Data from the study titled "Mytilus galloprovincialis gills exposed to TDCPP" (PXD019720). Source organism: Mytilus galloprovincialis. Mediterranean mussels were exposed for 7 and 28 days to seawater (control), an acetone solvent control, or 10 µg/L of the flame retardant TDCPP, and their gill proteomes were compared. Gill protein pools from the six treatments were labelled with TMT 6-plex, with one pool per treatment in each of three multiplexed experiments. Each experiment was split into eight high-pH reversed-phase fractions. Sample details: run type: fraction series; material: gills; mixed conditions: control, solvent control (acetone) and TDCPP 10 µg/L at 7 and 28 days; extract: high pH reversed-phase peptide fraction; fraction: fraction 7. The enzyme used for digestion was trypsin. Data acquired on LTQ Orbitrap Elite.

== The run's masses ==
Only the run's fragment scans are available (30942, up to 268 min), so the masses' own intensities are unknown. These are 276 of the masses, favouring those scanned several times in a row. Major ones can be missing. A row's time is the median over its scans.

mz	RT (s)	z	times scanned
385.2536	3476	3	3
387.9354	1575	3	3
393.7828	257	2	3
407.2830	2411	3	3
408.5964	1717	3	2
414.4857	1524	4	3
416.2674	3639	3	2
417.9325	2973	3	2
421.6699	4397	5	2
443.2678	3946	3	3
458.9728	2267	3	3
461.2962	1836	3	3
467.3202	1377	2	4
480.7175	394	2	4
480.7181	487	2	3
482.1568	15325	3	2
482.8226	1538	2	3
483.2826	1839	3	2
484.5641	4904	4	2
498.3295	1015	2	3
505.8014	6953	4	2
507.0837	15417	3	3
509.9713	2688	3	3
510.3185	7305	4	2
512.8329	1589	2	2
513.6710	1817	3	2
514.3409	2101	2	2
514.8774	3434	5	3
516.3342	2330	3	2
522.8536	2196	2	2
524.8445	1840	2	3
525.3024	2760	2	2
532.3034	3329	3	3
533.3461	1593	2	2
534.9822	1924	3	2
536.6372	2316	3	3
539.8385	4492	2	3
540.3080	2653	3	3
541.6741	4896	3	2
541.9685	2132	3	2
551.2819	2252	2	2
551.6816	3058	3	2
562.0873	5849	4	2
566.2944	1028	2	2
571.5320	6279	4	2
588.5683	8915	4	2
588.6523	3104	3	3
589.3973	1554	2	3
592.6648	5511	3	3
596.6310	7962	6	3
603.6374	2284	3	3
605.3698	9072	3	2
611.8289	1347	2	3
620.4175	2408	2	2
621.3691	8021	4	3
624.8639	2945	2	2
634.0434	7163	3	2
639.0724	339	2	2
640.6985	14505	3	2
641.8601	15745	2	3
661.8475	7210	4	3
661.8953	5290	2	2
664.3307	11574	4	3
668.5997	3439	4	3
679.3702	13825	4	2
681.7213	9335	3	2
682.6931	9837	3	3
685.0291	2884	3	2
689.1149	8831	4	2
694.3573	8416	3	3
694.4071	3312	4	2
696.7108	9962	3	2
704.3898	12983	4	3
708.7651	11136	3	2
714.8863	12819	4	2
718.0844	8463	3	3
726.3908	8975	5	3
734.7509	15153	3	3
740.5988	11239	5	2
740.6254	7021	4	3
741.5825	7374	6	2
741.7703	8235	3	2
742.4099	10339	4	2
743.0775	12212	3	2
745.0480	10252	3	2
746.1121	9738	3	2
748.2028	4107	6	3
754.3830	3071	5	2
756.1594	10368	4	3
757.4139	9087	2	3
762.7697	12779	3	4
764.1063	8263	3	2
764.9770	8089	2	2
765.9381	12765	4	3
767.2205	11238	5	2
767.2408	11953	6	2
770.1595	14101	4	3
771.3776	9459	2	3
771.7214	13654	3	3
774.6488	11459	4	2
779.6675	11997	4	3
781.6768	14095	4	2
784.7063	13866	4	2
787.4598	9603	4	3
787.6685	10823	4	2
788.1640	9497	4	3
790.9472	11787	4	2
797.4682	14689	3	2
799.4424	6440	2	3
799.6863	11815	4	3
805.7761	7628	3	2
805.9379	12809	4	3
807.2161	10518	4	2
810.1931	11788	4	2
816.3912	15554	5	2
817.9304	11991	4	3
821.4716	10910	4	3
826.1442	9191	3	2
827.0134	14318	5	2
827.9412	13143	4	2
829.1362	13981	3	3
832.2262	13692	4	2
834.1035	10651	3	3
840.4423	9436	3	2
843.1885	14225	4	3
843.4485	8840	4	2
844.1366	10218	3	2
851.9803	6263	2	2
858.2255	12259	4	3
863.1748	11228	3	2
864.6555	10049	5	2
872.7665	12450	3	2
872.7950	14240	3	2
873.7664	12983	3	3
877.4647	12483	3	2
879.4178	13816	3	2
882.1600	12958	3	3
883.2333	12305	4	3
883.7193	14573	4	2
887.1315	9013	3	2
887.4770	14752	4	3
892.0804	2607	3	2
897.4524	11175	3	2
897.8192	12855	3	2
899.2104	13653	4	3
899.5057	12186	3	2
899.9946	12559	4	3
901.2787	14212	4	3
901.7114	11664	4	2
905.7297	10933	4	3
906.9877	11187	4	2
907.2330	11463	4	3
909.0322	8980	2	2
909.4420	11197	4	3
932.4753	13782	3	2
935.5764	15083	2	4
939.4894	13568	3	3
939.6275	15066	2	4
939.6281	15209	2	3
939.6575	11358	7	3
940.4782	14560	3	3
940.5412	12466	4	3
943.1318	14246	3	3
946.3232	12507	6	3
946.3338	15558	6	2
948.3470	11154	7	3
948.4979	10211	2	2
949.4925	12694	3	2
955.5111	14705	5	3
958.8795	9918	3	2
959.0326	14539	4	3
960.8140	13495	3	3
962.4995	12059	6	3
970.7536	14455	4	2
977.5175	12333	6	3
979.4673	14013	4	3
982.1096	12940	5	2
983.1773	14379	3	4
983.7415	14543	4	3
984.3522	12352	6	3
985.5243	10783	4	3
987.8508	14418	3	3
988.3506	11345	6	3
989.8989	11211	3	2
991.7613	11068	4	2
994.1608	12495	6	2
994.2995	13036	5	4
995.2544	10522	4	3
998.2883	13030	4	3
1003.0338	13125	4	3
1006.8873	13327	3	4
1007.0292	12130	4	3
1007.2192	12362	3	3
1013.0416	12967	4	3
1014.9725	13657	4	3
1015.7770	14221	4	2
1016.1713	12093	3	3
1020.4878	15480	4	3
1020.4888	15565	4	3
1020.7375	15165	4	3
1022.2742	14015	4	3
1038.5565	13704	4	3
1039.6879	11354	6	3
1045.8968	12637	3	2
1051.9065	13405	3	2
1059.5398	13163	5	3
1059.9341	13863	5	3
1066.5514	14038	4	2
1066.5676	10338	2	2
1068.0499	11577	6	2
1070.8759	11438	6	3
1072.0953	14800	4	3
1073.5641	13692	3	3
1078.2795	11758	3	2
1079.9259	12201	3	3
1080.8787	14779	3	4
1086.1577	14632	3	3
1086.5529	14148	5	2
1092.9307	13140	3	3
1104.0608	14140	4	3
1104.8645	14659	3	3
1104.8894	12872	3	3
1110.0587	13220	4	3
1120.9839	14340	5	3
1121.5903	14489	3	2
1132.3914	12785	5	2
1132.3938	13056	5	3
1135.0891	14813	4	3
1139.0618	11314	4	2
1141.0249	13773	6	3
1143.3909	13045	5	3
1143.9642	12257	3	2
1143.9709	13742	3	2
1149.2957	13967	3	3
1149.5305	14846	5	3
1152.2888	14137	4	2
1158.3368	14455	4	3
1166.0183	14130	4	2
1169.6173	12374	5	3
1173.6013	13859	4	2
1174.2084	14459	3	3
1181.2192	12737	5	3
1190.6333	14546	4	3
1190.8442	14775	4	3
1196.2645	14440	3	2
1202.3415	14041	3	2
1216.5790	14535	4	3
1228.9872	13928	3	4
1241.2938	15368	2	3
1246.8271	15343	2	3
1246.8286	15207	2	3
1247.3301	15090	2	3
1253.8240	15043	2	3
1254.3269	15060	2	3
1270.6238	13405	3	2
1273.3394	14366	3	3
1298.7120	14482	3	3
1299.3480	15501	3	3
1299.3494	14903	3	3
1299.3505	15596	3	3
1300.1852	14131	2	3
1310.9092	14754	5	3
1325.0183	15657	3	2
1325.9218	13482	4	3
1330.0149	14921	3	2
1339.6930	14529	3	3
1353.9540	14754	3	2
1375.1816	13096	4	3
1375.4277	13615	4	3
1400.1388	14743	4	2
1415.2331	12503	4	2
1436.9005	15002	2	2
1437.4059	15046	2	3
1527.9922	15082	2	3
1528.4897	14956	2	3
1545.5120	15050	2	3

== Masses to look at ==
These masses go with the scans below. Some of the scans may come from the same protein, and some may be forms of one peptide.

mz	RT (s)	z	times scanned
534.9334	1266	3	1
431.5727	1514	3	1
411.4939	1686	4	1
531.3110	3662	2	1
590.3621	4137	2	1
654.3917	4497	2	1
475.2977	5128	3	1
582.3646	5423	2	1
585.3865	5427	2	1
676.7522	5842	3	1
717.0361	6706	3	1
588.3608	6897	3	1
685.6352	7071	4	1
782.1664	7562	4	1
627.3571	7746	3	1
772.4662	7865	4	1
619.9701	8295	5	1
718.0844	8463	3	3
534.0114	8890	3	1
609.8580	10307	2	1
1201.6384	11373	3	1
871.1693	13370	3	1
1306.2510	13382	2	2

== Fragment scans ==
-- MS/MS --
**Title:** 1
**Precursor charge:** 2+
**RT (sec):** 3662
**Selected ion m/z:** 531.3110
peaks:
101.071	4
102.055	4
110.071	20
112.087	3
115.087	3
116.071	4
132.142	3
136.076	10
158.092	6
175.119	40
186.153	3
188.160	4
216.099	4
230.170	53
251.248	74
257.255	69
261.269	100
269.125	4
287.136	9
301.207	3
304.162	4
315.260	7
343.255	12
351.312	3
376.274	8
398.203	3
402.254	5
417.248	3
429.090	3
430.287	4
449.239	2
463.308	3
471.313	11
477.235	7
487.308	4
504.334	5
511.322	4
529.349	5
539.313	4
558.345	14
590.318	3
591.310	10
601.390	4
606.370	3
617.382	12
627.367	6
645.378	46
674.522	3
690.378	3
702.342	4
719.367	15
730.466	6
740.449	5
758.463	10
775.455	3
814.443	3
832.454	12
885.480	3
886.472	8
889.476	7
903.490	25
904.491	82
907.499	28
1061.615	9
Peak identities:
- 175.119: y1 +R
- 304.162: y2 +E
- 417.248: y3 +I
- 591.310: y5 +SS
- 719.367: y6 +Q
- 343.255: b1 +[TMT6plex]-L
- 471.313: b2 +Q
- 558.345: b3 +S
- 645.378: b4 +S
- 758.463: b5 +I
- 158.092: y1-NH3
- 287.136: y2-NH3
- 702.342: y6-NH3
- 627.367: b4-H2O
- 740.449: b5-H2O
- 315.260: a1
- 617.382: a4
- 730.466: a5
- 1061.615: precursor
- 101.071: immonium Q
- 102.055: immonium E
- 112.087: immonium R-NH3
- 230.170: intact tag
Rank 1: [TMT6plex]-LQSSIER
ID confidence: confident

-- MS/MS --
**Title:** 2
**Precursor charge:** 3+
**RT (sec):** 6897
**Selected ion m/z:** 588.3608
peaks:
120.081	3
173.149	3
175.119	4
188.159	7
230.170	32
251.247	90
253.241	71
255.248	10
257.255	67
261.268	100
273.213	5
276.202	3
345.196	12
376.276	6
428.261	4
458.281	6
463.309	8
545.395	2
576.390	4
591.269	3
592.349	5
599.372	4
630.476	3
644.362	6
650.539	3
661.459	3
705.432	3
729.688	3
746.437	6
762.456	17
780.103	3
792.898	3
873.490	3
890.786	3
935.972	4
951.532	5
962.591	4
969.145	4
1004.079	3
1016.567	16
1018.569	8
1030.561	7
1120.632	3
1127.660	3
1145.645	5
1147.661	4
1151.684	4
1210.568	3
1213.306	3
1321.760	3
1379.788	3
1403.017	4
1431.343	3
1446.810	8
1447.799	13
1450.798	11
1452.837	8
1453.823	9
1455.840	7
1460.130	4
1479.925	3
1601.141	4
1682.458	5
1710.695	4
Peak identities:
- 376.276: y1 +K[TMT6plex]
- 463.309: y2 +S
- 576.390: y3 +I
- 705.432: y4 +E
- 762.456: y5 +G
- 345.196: b1 +[TMT6plex]-D
- 458.281: b2 +I
- 644.362: b3 +W
- 230.170: intact tag
Rank 1: [TMT6plex]-DIWK[TMT6plex]GEISK[TMT6plex]
ID confidence: fairly confident

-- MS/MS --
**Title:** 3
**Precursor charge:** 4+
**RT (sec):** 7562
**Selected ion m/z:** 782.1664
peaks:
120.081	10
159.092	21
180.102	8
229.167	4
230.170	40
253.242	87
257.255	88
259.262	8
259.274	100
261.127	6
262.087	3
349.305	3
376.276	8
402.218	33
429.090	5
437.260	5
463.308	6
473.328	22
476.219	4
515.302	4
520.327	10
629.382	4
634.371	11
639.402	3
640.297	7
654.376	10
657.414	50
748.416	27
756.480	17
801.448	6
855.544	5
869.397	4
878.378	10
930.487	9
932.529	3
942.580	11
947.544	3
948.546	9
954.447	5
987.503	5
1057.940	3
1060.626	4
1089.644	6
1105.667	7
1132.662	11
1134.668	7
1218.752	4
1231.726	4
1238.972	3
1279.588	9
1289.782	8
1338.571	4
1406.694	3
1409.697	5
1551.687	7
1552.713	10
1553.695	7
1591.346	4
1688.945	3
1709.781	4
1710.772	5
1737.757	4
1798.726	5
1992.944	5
Peak identities:
- 376.276: y1 +K[TMT6plex]
- 463.308: y2 +S
- 520.327: y3 +G
- 634.371: y4 +N
- 748.416: y5 +N
- 1105.667: y6 +K[TMT6plex]
- 1218.752: y7 +I
- 1289.782: y8 +A
- 402.218: b2 +[TMT6plex]-GD
- 515.302: b3 +I
- 1279.588: b9
- 640.297: b9(2+)
- 1551.687: b13
- 1737.757: b14 +W
- 869.397: b14(2+)
- 954.447: b16(2+) +VA
- 654.376: b4-NH3
- 801.448: b5-NH3
- 930.487: b6-NH3
- 987.503: b7-NH3
- 1709.781: a14
- 120.081: immonium F
- 159.092: immonium W
- 230.170: intact tag
- 1710.772: a14 iso1
Rank 1: [TMT6plex]-GDIRFEGC[Carbamidomethyl]DASGGWVAIK[TMT6plex]NNGSK[TMT6plex]
ID confidence: confident

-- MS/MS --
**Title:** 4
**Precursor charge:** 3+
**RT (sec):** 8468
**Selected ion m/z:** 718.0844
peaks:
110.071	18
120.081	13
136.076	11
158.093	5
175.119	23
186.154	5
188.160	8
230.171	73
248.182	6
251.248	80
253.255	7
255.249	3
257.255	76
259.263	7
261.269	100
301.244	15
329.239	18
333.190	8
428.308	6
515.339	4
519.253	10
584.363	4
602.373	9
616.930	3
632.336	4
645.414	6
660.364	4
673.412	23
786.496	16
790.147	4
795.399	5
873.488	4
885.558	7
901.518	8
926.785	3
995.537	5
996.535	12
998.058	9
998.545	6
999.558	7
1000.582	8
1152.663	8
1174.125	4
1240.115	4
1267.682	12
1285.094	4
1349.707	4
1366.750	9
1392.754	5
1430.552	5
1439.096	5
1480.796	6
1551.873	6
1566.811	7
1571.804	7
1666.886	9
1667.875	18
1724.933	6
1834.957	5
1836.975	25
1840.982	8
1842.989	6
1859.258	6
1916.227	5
Peak identities:
- 175.119: y1 +R
- 333.190: y3 +SA
- 519.253: y5 +GE
- 632.336: y6 +I
- 795.399: y7 +Y
- 1152.663: y8 +K[TMT6plex]
- 1267.682: y9 +D
- 1366.750: y10 +V
- 1724.933: y14
- 329.239: b1 +[TMT6plex]-V
- 428.308: b2 +V
- 515.339: b3 +S
- 602.373: b4 +S
- 673.412: b5 +A
- 786.496: b6 +I
- 885.558: b7 +V
- 1000.582: b8 +D
- 158.093: y1-NH3
- 1349.707: y10-NH3
- 584.363: b4-H2O
- 901.518: b13-H2O(2+)
- 301.244: a1
- 645.414: a5
- 136.076: immonium Y
- 230.171: intact tag
Rank 1: [TMT6plex]-VVSSAIVDK[TMT6plex]YIGESAR
ID confidence: confident

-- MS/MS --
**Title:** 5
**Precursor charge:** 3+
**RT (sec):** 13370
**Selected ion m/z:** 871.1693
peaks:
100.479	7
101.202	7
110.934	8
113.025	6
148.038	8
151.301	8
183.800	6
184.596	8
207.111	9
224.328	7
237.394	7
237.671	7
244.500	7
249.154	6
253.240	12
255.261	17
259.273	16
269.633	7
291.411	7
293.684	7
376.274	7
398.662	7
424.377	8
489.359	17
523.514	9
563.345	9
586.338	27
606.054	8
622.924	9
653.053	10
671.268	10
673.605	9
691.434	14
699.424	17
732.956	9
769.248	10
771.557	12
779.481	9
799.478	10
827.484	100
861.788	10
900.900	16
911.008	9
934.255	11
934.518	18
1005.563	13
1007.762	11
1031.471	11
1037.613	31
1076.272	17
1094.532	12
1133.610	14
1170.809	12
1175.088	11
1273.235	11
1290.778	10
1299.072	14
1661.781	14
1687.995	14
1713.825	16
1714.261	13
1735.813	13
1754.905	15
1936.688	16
Peak identities:
- 376.274: y1 +K[TMT6plex]
- 489.359: y2 +L
- 691.434: y4 +AM
- 934.518: y6 +EN
- 1005.563: y7 +A
- 1133.610: y8 +Q
- 586.338: b3 +[TMT6plex]-LNE
- 699.424: b4 +L
- 827.484: b5 +Q
- 1037.613: b7 +PL
Rank 1: [TMT6plex]-LNELQPLISQLQAENAMLK[TMT6plex]
ID confidence: confident

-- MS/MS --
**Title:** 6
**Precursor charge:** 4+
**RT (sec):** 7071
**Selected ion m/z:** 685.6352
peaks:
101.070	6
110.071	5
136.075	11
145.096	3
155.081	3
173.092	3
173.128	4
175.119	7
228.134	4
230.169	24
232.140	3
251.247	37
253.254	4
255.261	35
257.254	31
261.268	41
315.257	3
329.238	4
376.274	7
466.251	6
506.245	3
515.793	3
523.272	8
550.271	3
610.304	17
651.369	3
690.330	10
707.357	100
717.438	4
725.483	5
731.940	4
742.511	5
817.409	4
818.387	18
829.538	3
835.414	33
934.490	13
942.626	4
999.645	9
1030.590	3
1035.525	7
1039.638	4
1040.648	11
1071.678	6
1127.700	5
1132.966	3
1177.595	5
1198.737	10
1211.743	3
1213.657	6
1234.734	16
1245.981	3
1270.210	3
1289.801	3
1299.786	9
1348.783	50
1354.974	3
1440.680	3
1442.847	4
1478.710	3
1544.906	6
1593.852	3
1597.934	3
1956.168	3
Peak identities:
- 175.119: y1 +R
- 232.140: y2 +G
- 466.251: y4 +PH
- 523.272: y5 +G
- 610.304: y6 +S
- 707.357: y7 +P
- 835.414: y8 +Q
- 934.490: y9 +V
- 1035.525: y10 +T
- 1177.595: y12 +AA
- 1071.678: b5
- 1234.734: b6 +Y
- 1348.783: b7 +N
- 506.245: y5-NH3
- 690.330: y7-NH3
- 817.409: y8-H2O
- 818.387: y8-NH3
- 1544.906: b9-H2O
- 145.096: TA-CO internal
- 155.081: GP internal
- 173.092: TA internal
- 228.134: NI internal
- 101.070: immonium Q
- 110.071: immonium H
- 136.075: immonium Y
- 230.169: intact tag
Rank 1: [TMT6plex]-K[TMT6plex]LLEEYNITAATVQPSGPHGR
ID confidence: confident
Probably mixed in: [TMT6plex]-ENK[TMT6plex]EAIGQLTAQGLSPIK[TMT6plex]R (4+), giving y4 742.511, y5 829.538, y6 942.626, y7 999.645, b5 1030.590, y8 1127.700, y9 1198.737, y10 1299.786

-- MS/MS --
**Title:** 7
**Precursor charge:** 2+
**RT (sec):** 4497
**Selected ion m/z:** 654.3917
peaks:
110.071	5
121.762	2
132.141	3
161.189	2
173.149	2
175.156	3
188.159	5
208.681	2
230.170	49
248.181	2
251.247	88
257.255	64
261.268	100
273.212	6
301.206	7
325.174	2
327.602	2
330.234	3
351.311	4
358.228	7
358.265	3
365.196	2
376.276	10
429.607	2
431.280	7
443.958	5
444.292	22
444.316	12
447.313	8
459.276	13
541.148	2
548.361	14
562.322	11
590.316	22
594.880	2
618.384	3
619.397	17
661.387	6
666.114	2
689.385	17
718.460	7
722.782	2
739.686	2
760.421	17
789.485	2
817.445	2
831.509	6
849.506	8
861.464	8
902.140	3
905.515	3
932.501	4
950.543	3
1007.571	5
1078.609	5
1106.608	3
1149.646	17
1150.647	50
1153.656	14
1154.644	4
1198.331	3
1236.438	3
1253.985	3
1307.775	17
Peak identities:
- 376.276: y1 +K[TMT6plex]
- 447.313: y2 +A
- 548.361: y3 +T
- 619.397: y4 +A
- 718.460: y5 +V
- 849.506: y6 +M
- 950.543: y7 +T
- 1007.571: y8 +G
- 301.206: b1 +[TMT6plex]-A
- 358.228: b2 +G
- 459.276: b3 +T
- 590.316: b4 +M
- 689.385: b5 +V
- 760.421: b6 +A
- 861.464: b7 +T
- 932.501: b8 +A
- 358.265: y1-H2O
- 273.212: a1
- 330.234: a2
- 431.280: a3
- 562.322: a4
- 661.387: a5
- 1307.775: precursor
- 230.170: intact tag
Rank 1: [TMT6plex]-AGTMVATAK[TMT6plex]
ID confidence: confident

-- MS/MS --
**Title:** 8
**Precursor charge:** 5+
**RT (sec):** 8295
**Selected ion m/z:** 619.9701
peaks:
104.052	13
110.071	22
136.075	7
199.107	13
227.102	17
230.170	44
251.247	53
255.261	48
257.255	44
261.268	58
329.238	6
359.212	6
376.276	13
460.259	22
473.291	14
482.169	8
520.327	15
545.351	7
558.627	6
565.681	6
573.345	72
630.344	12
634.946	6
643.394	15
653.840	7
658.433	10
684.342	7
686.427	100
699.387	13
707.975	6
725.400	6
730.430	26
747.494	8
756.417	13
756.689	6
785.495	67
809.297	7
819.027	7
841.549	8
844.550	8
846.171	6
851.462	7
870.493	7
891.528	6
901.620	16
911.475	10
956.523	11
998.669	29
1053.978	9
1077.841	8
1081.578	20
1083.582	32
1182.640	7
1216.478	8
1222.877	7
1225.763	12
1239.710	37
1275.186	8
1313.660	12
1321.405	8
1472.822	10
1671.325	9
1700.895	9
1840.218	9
Peak identities:
- 376.276: y1 +K[TMT6plex]
- 901.620: y4 +PAK[TMT6plex]
- 998.669: y5 +P
- 359.212: b1 +[TMT6plex]-E
- 460.259: b2 +T
- 573.345: b3 +L
- 686.427: b4 +L
- 785.495: b5 +V
- 545.351: a3
- 658.433: a4
- 643.394: GLK[TMT6plex]D internal
- 699.387: K[TMT6plex]DPE internal
- 104.052: immonium M
- 230.170: intact tag
Rank 1: [TMT6plex]-ETLLVMSGLK[TMT6plex]DPEPEPPAK[TMT6plex]K[TMT6plex]
ID confidence: fairly confident

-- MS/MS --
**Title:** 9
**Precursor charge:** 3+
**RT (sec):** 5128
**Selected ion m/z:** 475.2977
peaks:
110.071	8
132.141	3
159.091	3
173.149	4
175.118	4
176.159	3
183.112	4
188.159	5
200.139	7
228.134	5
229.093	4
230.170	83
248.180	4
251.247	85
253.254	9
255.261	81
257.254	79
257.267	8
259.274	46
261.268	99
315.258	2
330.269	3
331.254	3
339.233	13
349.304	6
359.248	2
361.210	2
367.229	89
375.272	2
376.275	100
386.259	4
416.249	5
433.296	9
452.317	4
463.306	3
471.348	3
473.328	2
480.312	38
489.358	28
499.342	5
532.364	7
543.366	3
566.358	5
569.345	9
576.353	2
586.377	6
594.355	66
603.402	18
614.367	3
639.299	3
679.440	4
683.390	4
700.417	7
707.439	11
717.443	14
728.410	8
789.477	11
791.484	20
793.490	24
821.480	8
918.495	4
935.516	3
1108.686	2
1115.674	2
Peak identities:
- 376.275: y1 +K[TMT6plex]
- 489.358: y2 +I
- 603.402: y3 +N
- 717.443: y4 +N
- 367.229: b1 +[TMT6plex]-H
- 480.312: b2 +L
- 594.355: b3 +N
- 707.439: b4 +L
- 821.480: b5 +N
- 935.516: b6 +N
- 359.248: y1-NH3
- 471.348: y2-H2O
- 586.377: y3-NH3
- 700.417: y4-NH3
- 918.495: b6-NH3
- 339.233: a1
- 452.317: a2
- 566.358: a3
- 679.440: a4
- 793.490: a5
- 110.071: immonium H
- 230.170: intact tag
Rank 1: [TMT6plex]-HLNLNNIK[TMT6plex]
ID confidence: confident

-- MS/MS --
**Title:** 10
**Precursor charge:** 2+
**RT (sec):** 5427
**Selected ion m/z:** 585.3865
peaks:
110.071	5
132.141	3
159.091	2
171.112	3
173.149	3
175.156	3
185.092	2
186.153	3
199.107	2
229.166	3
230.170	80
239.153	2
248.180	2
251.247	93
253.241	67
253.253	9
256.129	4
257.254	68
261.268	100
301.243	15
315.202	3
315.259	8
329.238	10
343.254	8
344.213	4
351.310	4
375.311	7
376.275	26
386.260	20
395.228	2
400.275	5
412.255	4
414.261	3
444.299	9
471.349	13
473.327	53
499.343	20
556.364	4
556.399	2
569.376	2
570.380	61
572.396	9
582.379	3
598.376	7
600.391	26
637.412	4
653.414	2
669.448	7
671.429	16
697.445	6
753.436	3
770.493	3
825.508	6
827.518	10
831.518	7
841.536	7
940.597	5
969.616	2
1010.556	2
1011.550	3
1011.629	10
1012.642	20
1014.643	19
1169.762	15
Peak identities:
- 376.275: y1 +K[TMT6plex]
- 473.327: y2 +P
- 570.380: y3 +P
- 671.429: y4 +T
- 841.536: y6 +GI
- 329.238: b1 +[TMT6plex]-V
- 386.260: b2 +G
- 499.343: b3 +I
- 600.391: b4 +T
- 697.445: b5 +P
- 653.414: y4-H2O
- 582.379: b4-H2O
- 301.243: a1
- 471.349: a3
- 572.396: a4
- 669.448: a5
- 1169.762: precursor
- 230.170: intact tag
Rank 1: [TMT6plex]-VGITPPK[TMT6plex]
ID confidence: confident

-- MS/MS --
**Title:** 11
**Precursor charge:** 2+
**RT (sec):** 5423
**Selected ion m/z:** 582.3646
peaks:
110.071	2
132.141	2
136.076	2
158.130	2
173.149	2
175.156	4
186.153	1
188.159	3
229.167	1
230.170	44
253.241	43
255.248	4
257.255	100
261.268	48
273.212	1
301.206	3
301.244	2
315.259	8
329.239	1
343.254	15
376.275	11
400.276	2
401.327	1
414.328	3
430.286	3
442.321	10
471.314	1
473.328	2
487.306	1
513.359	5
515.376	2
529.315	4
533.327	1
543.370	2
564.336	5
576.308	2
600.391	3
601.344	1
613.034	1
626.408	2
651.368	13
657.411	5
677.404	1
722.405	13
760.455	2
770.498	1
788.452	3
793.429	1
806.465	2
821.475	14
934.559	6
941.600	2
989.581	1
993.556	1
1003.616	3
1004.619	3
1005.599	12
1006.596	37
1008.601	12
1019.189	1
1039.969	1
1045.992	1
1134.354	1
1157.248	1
Peak identities:
- 376.275: y1 +K[TMT6plex]
- 564.336: y3 +GM
- 651.368: y4 +S
- 722.405: y5 +A
- 821.475: y6 +V
- 343.254: b1 +[TMT6plex]-L
- 442.321: b2 +V
- 513.359: b3 +A
- 600.391: b4 +S
- 657.411: b5 +G
- 788.452: b6 +M
- 315.259: a1
- 414.328: a2
- 760.455: a6
- 230.170: intact tag
Rank 1: [TMT6plex]-LVASGMK[TMT6plex]
ID confidence: confident

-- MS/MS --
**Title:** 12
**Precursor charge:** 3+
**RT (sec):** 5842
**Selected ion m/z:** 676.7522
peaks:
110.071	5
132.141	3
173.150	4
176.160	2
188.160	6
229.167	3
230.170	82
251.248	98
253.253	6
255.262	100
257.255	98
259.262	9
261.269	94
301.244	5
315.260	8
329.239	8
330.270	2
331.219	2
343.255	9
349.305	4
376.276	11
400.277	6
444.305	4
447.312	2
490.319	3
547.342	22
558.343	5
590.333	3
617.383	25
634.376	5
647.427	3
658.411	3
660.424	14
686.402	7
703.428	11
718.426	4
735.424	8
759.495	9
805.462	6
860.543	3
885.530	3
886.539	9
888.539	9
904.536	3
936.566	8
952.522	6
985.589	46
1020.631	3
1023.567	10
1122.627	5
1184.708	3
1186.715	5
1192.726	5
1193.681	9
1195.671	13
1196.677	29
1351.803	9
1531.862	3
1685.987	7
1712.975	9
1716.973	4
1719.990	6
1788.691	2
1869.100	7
Peak identities:
- 376.276: y1 +K[TMT6plex]
- 490.319: y2 +N
- 547.342: y3 +G
- 660.424: y4 +L
- 759.495: y5 +V
- 888.539: y6 +E
- 985.589: y7 +P
- 1685.987: y11
- 343.255: b1 +[TMT6plex]-I
- 444.305: b2 +T
- 558.343: b3 +N
- 686.402: b4 +Q
- 1351.803: b8-NH3
- 315.260: a1
- 658.411: a4
- 230.170: intact tag
Rank 1: [TMT6plex]-ITNQK[TMT6plex]PEVLGNK[TMT6plex]
ID confidence: confident

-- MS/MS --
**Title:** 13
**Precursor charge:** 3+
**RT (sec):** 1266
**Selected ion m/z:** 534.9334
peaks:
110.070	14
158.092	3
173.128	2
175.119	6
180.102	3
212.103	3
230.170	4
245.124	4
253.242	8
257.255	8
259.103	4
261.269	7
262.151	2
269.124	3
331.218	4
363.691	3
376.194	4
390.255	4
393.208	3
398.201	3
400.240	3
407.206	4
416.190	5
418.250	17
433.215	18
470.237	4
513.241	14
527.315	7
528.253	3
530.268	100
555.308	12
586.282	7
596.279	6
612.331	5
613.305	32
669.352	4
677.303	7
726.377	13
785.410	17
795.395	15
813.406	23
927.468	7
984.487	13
Peak identities:
- 175.119: y1 +R
- 262.151: y2 +S
- 376.194: y4 +GG
- 433.215: y5 +G
- 530.268: y6 +P
- 677.303: y7 +M[Oxidation]
- 331.218: b1 +[TMT6plex]-T
- 418.250: b2 +S
- 555.308: b3 +H
- 612.331: b4 +G
- 669.352: b5 +G
- 726.377: b6 +G
- 363.691: b6(2+)
- 813.406: b7 +S
- 407.206: b7(2+)
- 158.092: y1-NH3
- 245.124: y2-NH3
- 416.190: y5-NH3
- 513.241: y6-NH3
- 613.305: y7-CH4SO
- 927.468: y11-CH4SO
- 984.487: y12-CH4SO
- 400.240: b2-H2O
- 795.395: b7-H2O
- 398.201: b7-H2O(2+)
- 390.255: a2
- 527.315: a3
- 785.410: a7
- 212.103: PGG internal
- 259.103: GGGS internal
- 269.124: PGGG internal
- 110.070: immonium H
- 230.170: intact tag
Rank 1: [TMT6plex]-TSHGGGSIM[Oxidation]PGGGSR
ID confidence: confident

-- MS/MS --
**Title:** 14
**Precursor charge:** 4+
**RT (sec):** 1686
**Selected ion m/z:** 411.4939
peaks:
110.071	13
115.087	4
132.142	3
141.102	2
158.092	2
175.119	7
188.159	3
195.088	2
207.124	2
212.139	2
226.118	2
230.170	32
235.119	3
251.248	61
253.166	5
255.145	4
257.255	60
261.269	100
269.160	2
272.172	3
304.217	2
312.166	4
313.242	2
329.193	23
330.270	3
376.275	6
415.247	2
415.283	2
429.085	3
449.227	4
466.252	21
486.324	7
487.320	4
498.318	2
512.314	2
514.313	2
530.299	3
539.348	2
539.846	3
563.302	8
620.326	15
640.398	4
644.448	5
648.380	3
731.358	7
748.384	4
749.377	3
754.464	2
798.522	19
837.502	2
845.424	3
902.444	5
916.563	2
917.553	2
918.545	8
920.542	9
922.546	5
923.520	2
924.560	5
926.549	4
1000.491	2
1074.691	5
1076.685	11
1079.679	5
Peak identities:
- 175.119: y1 +R
- 272.172: y2 +P
- 329.193: y3 +G
- 466.252: y4 +H
- 563.302: y5 +P
- 620.326: y6 +G
- 748.384: y7 +Q
- 845.424: y8 +P
- 902.444: y9 +G
- 644.448: b2 +[TMT6plex]-GK[TMT6plex]
- 798.522: b4 +PG
- 512.314: b6(2+) +PQ
- 158.092: y1-NH3
- 255.145: y2-NH3
- 312.166: y3-NH3
- 449.227: y4-NH3
- 731.358: y7-NH3
- 110.071: immonium H
- 230.170: intact tag
Rank 1: [TMT6plex]-GK[TMT6plex]PGPQGPHGPR
ID confidence: confident

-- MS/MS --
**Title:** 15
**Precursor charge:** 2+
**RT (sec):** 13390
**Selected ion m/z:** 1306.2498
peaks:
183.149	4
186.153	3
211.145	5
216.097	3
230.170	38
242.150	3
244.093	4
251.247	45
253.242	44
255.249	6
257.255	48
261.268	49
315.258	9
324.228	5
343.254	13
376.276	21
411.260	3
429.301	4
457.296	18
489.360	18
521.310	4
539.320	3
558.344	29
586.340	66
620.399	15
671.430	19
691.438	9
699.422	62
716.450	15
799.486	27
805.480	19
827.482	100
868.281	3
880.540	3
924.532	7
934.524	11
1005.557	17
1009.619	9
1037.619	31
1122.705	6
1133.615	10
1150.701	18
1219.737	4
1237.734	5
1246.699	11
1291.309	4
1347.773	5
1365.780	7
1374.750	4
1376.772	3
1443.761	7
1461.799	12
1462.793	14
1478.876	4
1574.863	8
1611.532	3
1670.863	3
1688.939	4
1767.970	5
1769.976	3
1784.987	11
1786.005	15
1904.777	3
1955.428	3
Same neutral mass as scan 5, at another charge and at about the same time. The peaks in common include that scan's b5, b7, y1, y2, y4, y6, y7 and y8.
Peak identities:
- 376.276: y1 +K[TMT6plex]
- 489.360: y2 +L
- 620.399: y3 +M
- 691.438: y4 +A
- 805.480: y5 +N
- 934.524: y6 +E
- 1005.557: y7 +A
- 1133.615: y8 +Q
- 1246.699: y9 +L
- 1374.750: y10 +Q
- 1461.799: y11 +S
- 1574.863: y12 +I
- 343.254: b1 +[TMT6plex]-L
- 457.296: b2 +N
- 586.340: b3 +E
- 699.422: b4 +L
- 827.482: b5 +Q
- 924.532: b6 +P
- 1037.619: b7 +L
- 1150.701: b8 +I
- 1237.734: b9 +S
- 1365.780: b10 +Q
- 1478.876: b11 +L
- 1767.970: y14-NH3
- 1347.773: b10-H2O
- 315.258: a1
- 429.301: a2
- 558.344: a3
- 671.430: a4
- 799.486: a5
- 1009.619: a7
- 1122.705: a8
- 183.149: PL-CO internal
- 211.145: PL internal
- 216.097: SQ internal
- 242.150: LQ internal
- 244.093: NE internal
- 324.228: PLI internal
- 411.260: PLIS internal
- 539.320: PLISQ internal
- 230.170: intact tag
- 1462.793: y11 iso1
Rank 1: [TMT6plex]-LNELQPLISQLQAENAMLK[TMT6plex]
ID confidence: confident

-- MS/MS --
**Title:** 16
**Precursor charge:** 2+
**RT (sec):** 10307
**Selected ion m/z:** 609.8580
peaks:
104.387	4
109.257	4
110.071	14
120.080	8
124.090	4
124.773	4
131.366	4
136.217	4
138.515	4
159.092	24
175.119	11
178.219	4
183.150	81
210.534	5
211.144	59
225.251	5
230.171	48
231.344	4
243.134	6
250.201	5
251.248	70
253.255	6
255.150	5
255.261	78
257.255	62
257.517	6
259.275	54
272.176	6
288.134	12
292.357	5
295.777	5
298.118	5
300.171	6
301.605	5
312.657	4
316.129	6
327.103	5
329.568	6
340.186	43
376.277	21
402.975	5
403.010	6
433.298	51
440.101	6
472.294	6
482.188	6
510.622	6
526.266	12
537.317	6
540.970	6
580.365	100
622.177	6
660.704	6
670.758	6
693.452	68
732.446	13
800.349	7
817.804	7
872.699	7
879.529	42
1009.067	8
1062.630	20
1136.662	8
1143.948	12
Peak identities:
- 376.277: y1 +K[TMT6plex]
- 433.298: y2 +G
- 580.365: y3 +F
- 693.452: y4 +L
- 879.529: y5 +W
- 211.144: b2 +PL
- 340.186: b3 +E
- 526.266: b4 +W
- 183.150: a2
- 243.134: LE internal
- 272.176: WL-CO internal
- 288.134: EW-CO internal
- 298.118: EW-H2O internal
- 300.171: WL internal
- 316.129: EW internal
- 120.080: immonium F
- 159.092: immonium W
- 230.171: intact tag
Rank 1: PLEWLFGK[TMT6plex]
ID confidence: confident

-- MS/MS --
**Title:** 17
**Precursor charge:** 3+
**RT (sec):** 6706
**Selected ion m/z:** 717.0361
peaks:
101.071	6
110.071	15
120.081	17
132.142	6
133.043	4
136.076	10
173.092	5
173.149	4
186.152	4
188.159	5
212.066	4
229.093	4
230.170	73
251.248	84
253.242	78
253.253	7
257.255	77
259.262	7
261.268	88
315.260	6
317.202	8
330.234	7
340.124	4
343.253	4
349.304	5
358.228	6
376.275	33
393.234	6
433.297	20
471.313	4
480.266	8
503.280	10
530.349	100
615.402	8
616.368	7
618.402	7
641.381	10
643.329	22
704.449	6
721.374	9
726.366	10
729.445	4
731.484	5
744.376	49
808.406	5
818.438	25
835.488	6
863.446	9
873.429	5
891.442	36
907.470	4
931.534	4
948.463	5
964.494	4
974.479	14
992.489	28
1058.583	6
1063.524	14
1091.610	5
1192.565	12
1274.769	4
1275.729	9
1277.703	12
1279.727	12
Peak identities:
- 376.275: y1 +K[TMT6plex]
- 433.297: y2 +G
- 530.349: y3 +P
- 729.445: y5 +AQ
- 393.234: b1 +[TMT6plex]-Y
- 480.266: b2 +S
- 643.329: b3 +Y
- 744.376: b4 +T
- 891.442: b5 +F
- 992.489: b6 +T
- 1063.524: b7 +A
- 1192.565: b8 +E
- 641.381: y4-NH3
- 726.366: b4-H2O
- 873.429: b5-H2O
- 974.479: b6-H2O
- 863.446: a5
- 964.494: a6
- 101.071: immonium Q
- 120.081: immonium F
- 136.076: immonium Y
- 230.170: intact tag
Rank 1: [TMT6plex]-YSYTFTAENNAQPGK[TMT6plex]
ID confidence: confident

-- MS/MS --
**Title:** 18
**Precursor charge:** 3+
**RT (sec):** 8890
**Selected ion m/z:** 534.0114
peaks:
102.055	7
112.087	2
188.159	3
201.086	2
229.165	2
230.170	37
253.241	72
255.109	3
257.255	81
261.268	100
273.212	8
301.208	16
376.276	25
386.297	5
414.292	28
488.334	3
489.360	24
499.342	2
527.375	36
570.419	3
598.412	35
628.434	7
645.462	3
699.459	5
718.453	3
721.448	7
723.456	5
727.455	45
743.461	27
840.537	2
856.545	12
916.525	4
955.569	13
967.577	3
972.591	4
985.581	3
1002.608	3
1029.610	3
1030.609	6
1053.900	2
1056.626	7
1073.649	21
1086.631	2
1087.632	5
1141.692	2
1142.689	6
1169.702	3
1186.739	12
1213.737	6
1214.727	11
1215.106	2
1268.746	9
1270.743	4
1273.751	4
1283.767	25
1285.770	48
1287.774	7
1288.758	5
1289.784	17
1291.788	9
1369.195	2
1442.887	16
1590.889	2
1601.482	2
Peak identities:
- 376.276: y1 +K[TMT6plex]
- 489.360: y2 +L
- 645.462: y3 +R
- 1002.608: y6 +EID
- 1073.649: y7 +A
- 1186.739: y8 +L
- 301.208: b1 +[TMT6plex]-A
- 414.292: b2 +L
- 527.375: b3 +L
- 598.412: b4 +A
- 727.455: b5 +E
- 840.537: b6 +I
- 955.569: b7 +D
- 628.434: y3-NH3
- 743.461: y4-NH3
- 856.545: y5-NH3
- 985.581: y6-NH3
- 1056.626: y7-NH3
- 1169.702: y8-NH3
- 273.212: a1
- 386.297: a2
- 570.419: a4
- 699.459: a5
- 102.055: immonium E
- 112.087: immonium R-NH3
- 230.170: intact tag
Rank 1: [TMT6plex]-ALLAEIDRLK[TMT6plex]
ID confidence: confident

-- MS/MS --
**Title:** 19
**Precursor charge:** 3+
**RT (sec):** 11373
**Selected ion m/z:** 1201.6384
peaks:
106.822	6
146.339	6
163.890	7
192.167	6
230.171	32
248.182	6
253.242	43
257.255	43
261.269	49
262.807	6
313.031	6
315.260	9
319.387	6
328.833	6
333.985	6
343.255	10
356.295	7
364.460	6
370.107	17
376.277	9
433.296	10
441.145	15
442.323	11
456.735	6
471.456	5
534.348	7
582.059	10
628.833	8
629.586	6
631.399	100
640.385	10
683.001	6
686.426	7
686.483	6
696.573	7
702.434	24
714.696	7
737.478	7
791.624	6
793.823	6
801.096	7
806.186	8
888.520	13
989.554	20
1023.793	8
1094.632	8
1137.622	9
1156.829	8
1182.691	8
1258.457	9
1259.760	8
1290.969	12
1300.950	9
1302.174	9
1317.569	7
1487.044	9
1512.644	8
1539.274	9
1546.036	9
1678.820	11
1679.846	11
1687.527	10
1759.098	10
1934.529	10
Against scan 11, this peptide measures about 2439.18 Da heavier. The peaks in common include that scan's b1, b2 and y1.
Peak identities:
- 376.277: y1 +K[TMT6plex]
- 433.296: y2 +G
- 534.348: y3 +T
- 631.399: y4 +P
- 702.434: y5 +A
- 888.520: y6 +W
- 989.554: y7 +T
- 343.255: b1 +[TMT6plex]-L
- 442.323: b2 +V
- 315.260: a1
- 230.171: intact tag
Rank 1: [TMT6plex]-LVASGM[Oxidation]K[TMT6plex]DEASYGDIIVENFTWAPTGK[TMT6plex]
ID confidence: fairly confident

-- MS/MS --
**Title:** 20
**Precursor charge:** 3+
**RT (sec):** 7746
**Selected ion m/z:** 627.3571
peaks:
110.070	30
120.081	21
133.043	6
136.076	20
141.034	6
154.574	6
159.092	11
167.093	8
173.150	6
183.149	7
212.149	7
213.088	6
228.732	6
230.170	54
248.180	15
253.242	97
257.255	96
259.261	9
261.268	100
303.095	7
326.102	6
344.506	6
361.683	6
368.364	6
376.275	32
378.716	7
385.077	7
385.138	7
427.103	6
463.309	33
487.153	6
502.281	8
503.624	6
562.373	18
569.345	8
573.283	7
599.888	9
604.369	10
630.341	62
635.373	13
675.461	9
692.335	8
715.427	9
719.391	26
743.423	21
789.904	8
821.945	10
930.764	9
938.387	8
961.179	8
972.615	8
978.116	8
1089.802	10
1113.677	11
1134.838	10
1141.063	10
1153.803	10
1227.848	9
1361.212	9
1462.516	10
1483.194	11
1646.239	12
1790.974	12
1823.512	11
Peak identities:
- 376.275: y1 +K[TMT6plex]
- 463.309: y2 +S
- 562.373: y3 +V
- 675.461: y4 +I
- 502.281: b4
- 630.341: b5 +Q
- 743.423: b6 +L
- 715.427: a6
- 230.170: intact tag
Rank 1: [TMT6plex]-SGGAQLLSDM[Oxidation]IVSK[TMT6plex]
ID confidence: confident

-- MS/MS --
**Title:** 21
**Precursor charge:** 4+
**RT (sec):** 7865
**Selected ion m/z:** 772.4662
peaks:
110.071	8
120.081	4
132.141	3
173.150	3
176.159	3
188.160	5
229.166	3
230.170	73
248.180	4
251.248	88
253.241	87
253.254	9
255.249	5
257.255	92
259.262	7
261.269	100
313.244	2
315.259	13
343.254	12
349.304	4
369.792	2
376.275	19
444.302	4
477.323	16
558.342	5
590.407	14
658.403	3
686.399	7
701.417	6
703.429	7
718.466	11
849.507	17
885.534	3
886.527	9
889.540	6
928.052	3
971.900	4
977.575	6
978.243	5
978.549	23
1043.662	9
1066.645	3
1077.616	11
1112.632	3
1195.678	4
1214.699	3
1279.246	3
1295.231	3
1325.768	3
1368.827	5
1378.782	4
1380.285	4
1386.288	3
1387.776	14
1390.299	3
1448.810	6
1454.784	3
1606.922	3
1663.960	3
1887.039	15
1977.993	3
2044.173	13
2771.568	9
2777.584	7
Against scan 12, the neutral mass is about 1058.60 Da heavier. Shared peaks include scan 12's b1, b2, b3, b4 and y1. Moved by the same mass: scan 12's y7 to 2044.173 (y14 here).
Peak identities:
- 376.275: y1 +K[TMT6plex]
- 477.323: y2 +T
- 590.407: y3 +L
- 718.466: y4 +Q
- 849.507: y5 +M
- 978.549: y6 +E
- 1077.616: y7 +V
- 2044.173: y14
- 343.254: b1 +[TMT6plex]-I
- 444.302: b2 +T
- 558.342: b3 +N
- 686.399: b4 +Q
- 1043.662: b5 +K[TMT6plex]
- 1368.827: b8 +PEV
- 315.259: a1
- 701.417: TNQK[TMT6plex] internal
- 230.170: intact tag
Rank 1: [TMT6plex]-ITNQK[TMT6plex]PEVLGNK[TMT6plex]VEMQLTK[TMT6plex]
ID confidence: confident

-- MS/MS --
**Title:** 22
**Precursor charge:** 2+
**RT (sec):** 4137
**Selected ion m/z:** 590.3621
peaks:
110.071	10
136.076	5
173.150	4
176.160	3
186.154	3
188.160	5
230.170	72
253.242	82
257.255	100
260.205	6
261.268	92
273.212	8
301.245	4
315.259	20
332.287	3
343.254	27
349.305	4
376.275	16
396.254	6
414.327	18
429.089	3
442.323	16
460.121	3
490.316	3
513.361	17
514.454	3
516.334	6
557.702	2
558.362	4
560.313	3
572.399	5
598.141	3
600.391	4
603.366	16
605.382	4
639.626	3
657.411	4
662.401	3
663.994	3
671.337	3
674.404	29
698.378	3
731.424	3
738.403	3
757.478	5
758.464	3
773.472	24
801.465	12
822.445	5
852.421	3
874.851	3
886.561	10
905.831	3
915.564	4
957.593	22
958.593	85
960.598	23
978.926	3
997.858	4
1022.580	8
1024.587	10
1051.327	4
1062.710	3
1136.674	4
Compared with scan 11, the neutral mass is about 16.00 Da heavier. Recurring here: scan 11's b1, b2, b3, b4, b5 and y1. Moved by the same mass: scan 11's y5 to 738.403.
Peak identities:
- 376.275: y1 +K[TMT6plex]
- 738.403: y5
- 343.254: b1 +[TMT6plex]-L
- 442.323: b2 +V
- 513.361: b3 +A
- 600.391: b4 +S
- 657.411: b5 +G
- 516.334: y3-CH4SO
- 603.366: y4-CH4SO
- 674.404: y5-CH4SO
- 773.472: y6-CH4SO
- 315.259: a1
- 414.327: a2
- 572.399: a4
- 558.362: precursor-CH4SO(2+)
- 230.170: intact tag
Rank 1: [TMT6plex]-LVASGM[Oxidation]K[TMT6plex]
ID confidence: fairly confident

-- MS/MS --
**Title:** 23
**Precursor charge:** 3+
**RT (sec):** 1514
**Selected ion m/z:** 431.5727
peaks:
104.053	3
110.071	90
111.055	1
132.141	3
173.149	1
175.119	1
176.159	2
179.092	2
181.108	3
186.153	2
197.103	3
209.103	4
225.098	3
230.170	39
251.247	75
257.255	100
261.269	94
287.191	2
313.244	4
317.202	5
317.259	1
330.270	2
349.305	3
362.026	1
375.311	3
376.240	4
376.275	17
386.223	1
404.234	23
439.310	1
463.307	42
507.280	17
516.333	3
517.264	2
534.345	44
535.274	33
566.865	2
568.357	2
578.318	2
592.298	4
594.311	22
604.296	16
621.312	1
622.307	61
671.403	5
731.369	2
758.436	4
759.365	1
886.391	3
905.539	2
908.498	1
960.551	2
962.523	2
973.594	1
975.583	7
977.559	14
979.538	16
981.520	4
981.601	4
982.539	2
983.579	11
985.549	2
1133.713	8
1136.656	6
Peak identities:
- 376.275: y1 +K[TMT6plex]
- 463.307: y2 +S
- 534.345: y3 +A
- 671.403: y4 +H
- 758.436: y5 +S
- 317.202: b1 +[TMT6plex]-S
- 404.234: b2 +S
- 535.274: b3 +M
- 622.307: b4 +S
- 759.365: b5 +H
- 516.333: y3-H2O
- 386.223: b2-H2O
- 517.264: b3-H2O
- 604.296: b4-H2O
- 376.240: a2
- 507.280: a3
- 594.311: a4
- 731.369: a5
- 181.108: HA-CO internal
- 197.103: SH-CO internal
- 209.103: HA internal
- 225.098: SH internal
- 104.053: immonium M
- 110.071: immonium H
- 230.170: intact tag
Rank 1: [TMT6plex]-SSMSHASK[TMT6plex]
ID confidence: confident

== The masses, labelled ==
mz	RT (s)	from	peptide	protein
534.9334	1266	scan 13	[TMT6plex]-TSHGGGSIM[Oxidation]PGGGSR	Uncharacterized protein (A0A8B6HIV7)
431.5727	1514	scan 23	[TMT6plex]-SSMSHASK[TMT6plex]	Uncharacterized protein (A0A8B6HIV7)
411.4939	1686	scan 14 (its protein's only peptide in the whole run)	[TMT6plex]-GK[TMT6plex]PGPQGPHGPR	Collagen, type XIII, alpha (A0A8B6FHM4) (rests on one peptide)
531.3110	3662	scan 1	[TMT6plex]-LQSSIER	Uncharacterized protein (A0A8B6HIV7)
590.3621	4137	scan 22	[TMT6plex]-LVASGM[Oxidation]K[TMT6plex]	Uncharacterized protein (A0A8B6HIV7)
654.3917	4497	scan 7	[TMT6plex]-AGTMVATAK[TMT6plex]	Uncharacterized protein (A0A8B6C5U0)
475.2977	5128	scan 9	[TMT6plex]-HLNLNNIK[TMT6plex]	Tropomodulin (A0A8B6EPT1)
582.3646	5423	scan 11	[TMT6plex]-LVASGMK[TMT6plex]	Uncharacterized protein (A0A8B6HIV7)
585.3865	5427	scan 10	[TMT6plex]-VGITPPK[TMT6plex]	26S proteasome regulatory subunit T4 (A0A8B6G690)
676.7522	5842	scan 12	[TMT6plex]-ITNQK[TMT6plex]PEVLGNK[TMT6plex]	Tropomodulin (A0A8B6EPT1)
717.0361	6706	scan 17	[TMT6plex]-YSYTFTAENNAQPGK[TMT6plex]	Uncharacterized protein (A0A8B6HIV7)
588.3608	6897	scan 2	[TMT6plex]-DIWK[TMT6plex]GEISK[TMT6plex]	Uncharacterized protein (A0A8B6HIV7)
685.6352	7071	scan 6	[TMT6plex]-K[TMT6plex]LLEEYNITAATVQPSGPHGR	Dihydrolipoamide acetyltransferase component of pyruvate dehydrogenase complex (A0A8B6D484)
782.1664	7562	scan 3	[TMT6plex]-GDIRFEGC[Carbamidomethyl]DASGGWVAIK[TMT6plex]NNGSK[TMT6plex]	Uncharacterized protein (A0A8B6HIV7)
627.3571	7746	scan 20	[TMT6plex]-SGGAQLLSDM[Oxidation]IVSK[TMT6plex]	Uncharacterized protein (A0A8B6HIV7)
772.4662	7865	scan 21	[TMT6plex]-ITNQK[TMT6plex]PEVLGNK[TMT6plex]VEMQLTK[TMT6plex]	Tropomodulin (A0A8B6EPT1)
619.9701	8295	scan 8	[TMT6plex]-ETLLVMSGLK[TMT6plex]DPEPEPPAK[TMT6plex]K[TMT6plex]	Uncharacterized protein (A0A8B6C5U0)
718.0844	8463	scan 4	[TMT6plex]-VVSSAIVDK[TMT6plex]YIGESAR	26S proteasome regulatory subunit T4 (A0A8B6G690)
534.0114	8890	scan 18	[TMT6plex]-ALLAEIDRLK[TMT6plex]	Uncharacterized protein (A0A8B6HIV7)
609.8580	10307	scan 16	PLEWLFGK[TMT6plex]	Charged multivesicular body protein 2A (A0A8B6H2P4)
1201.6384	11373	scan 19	[TMT6plex]-LVASGM[Oxidation]K[TMT6plex]DEASYGDIIVENFTWAPTGK[TMT6plex]	Uncharacterized protein (A0A8B6HIV7)
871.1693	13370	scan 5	[TMT6plex]-LNELQPLISQLQAENAMLK[TMT6plex]	Uncharacterized protein (A0A8B6HIV7)
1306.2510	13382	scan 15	[TMT6plex]-LNELQPLISQLQAENAMLK[TMT6plex]	Uncharacterized protein (A0A8B6HIV7)

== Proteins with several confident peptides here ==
- Scans 1, 2, 3, 5, 11, 13, 15, 17, 18, 19, 20, 22 and 23: 11 peptides of Uncharacterized protein (MGAL_10B077567, A0A8B6HIV7). These scans cover residues 28-42, 108-117, 282-290, 346-364, 388-394, 446-459, 468-475, 485-507, 526-540 and 544-570 of its 590 residues.
- Scans 4 and 10: 2 peptides of 26S proteasome regulatory subunit T4 (MGAL_10B060207, A0A8B6G690). These scans cover residues 165-171 and 201-216 of its 392 residues.
- Scans 7 and 8: 2 peptides of Uncharacterized protein (MGAL_10B086790, A0A8B6C5U0). These scans cover residues 31-50 and 107-115 of its 209 residues.
- Scans 9, 12 and 21: 3 peptides of Tropomodulin (MGAL_10B039014, A0A8B6EPT1). These scans cover residues 208-215 and 296-314 of its 357 residues.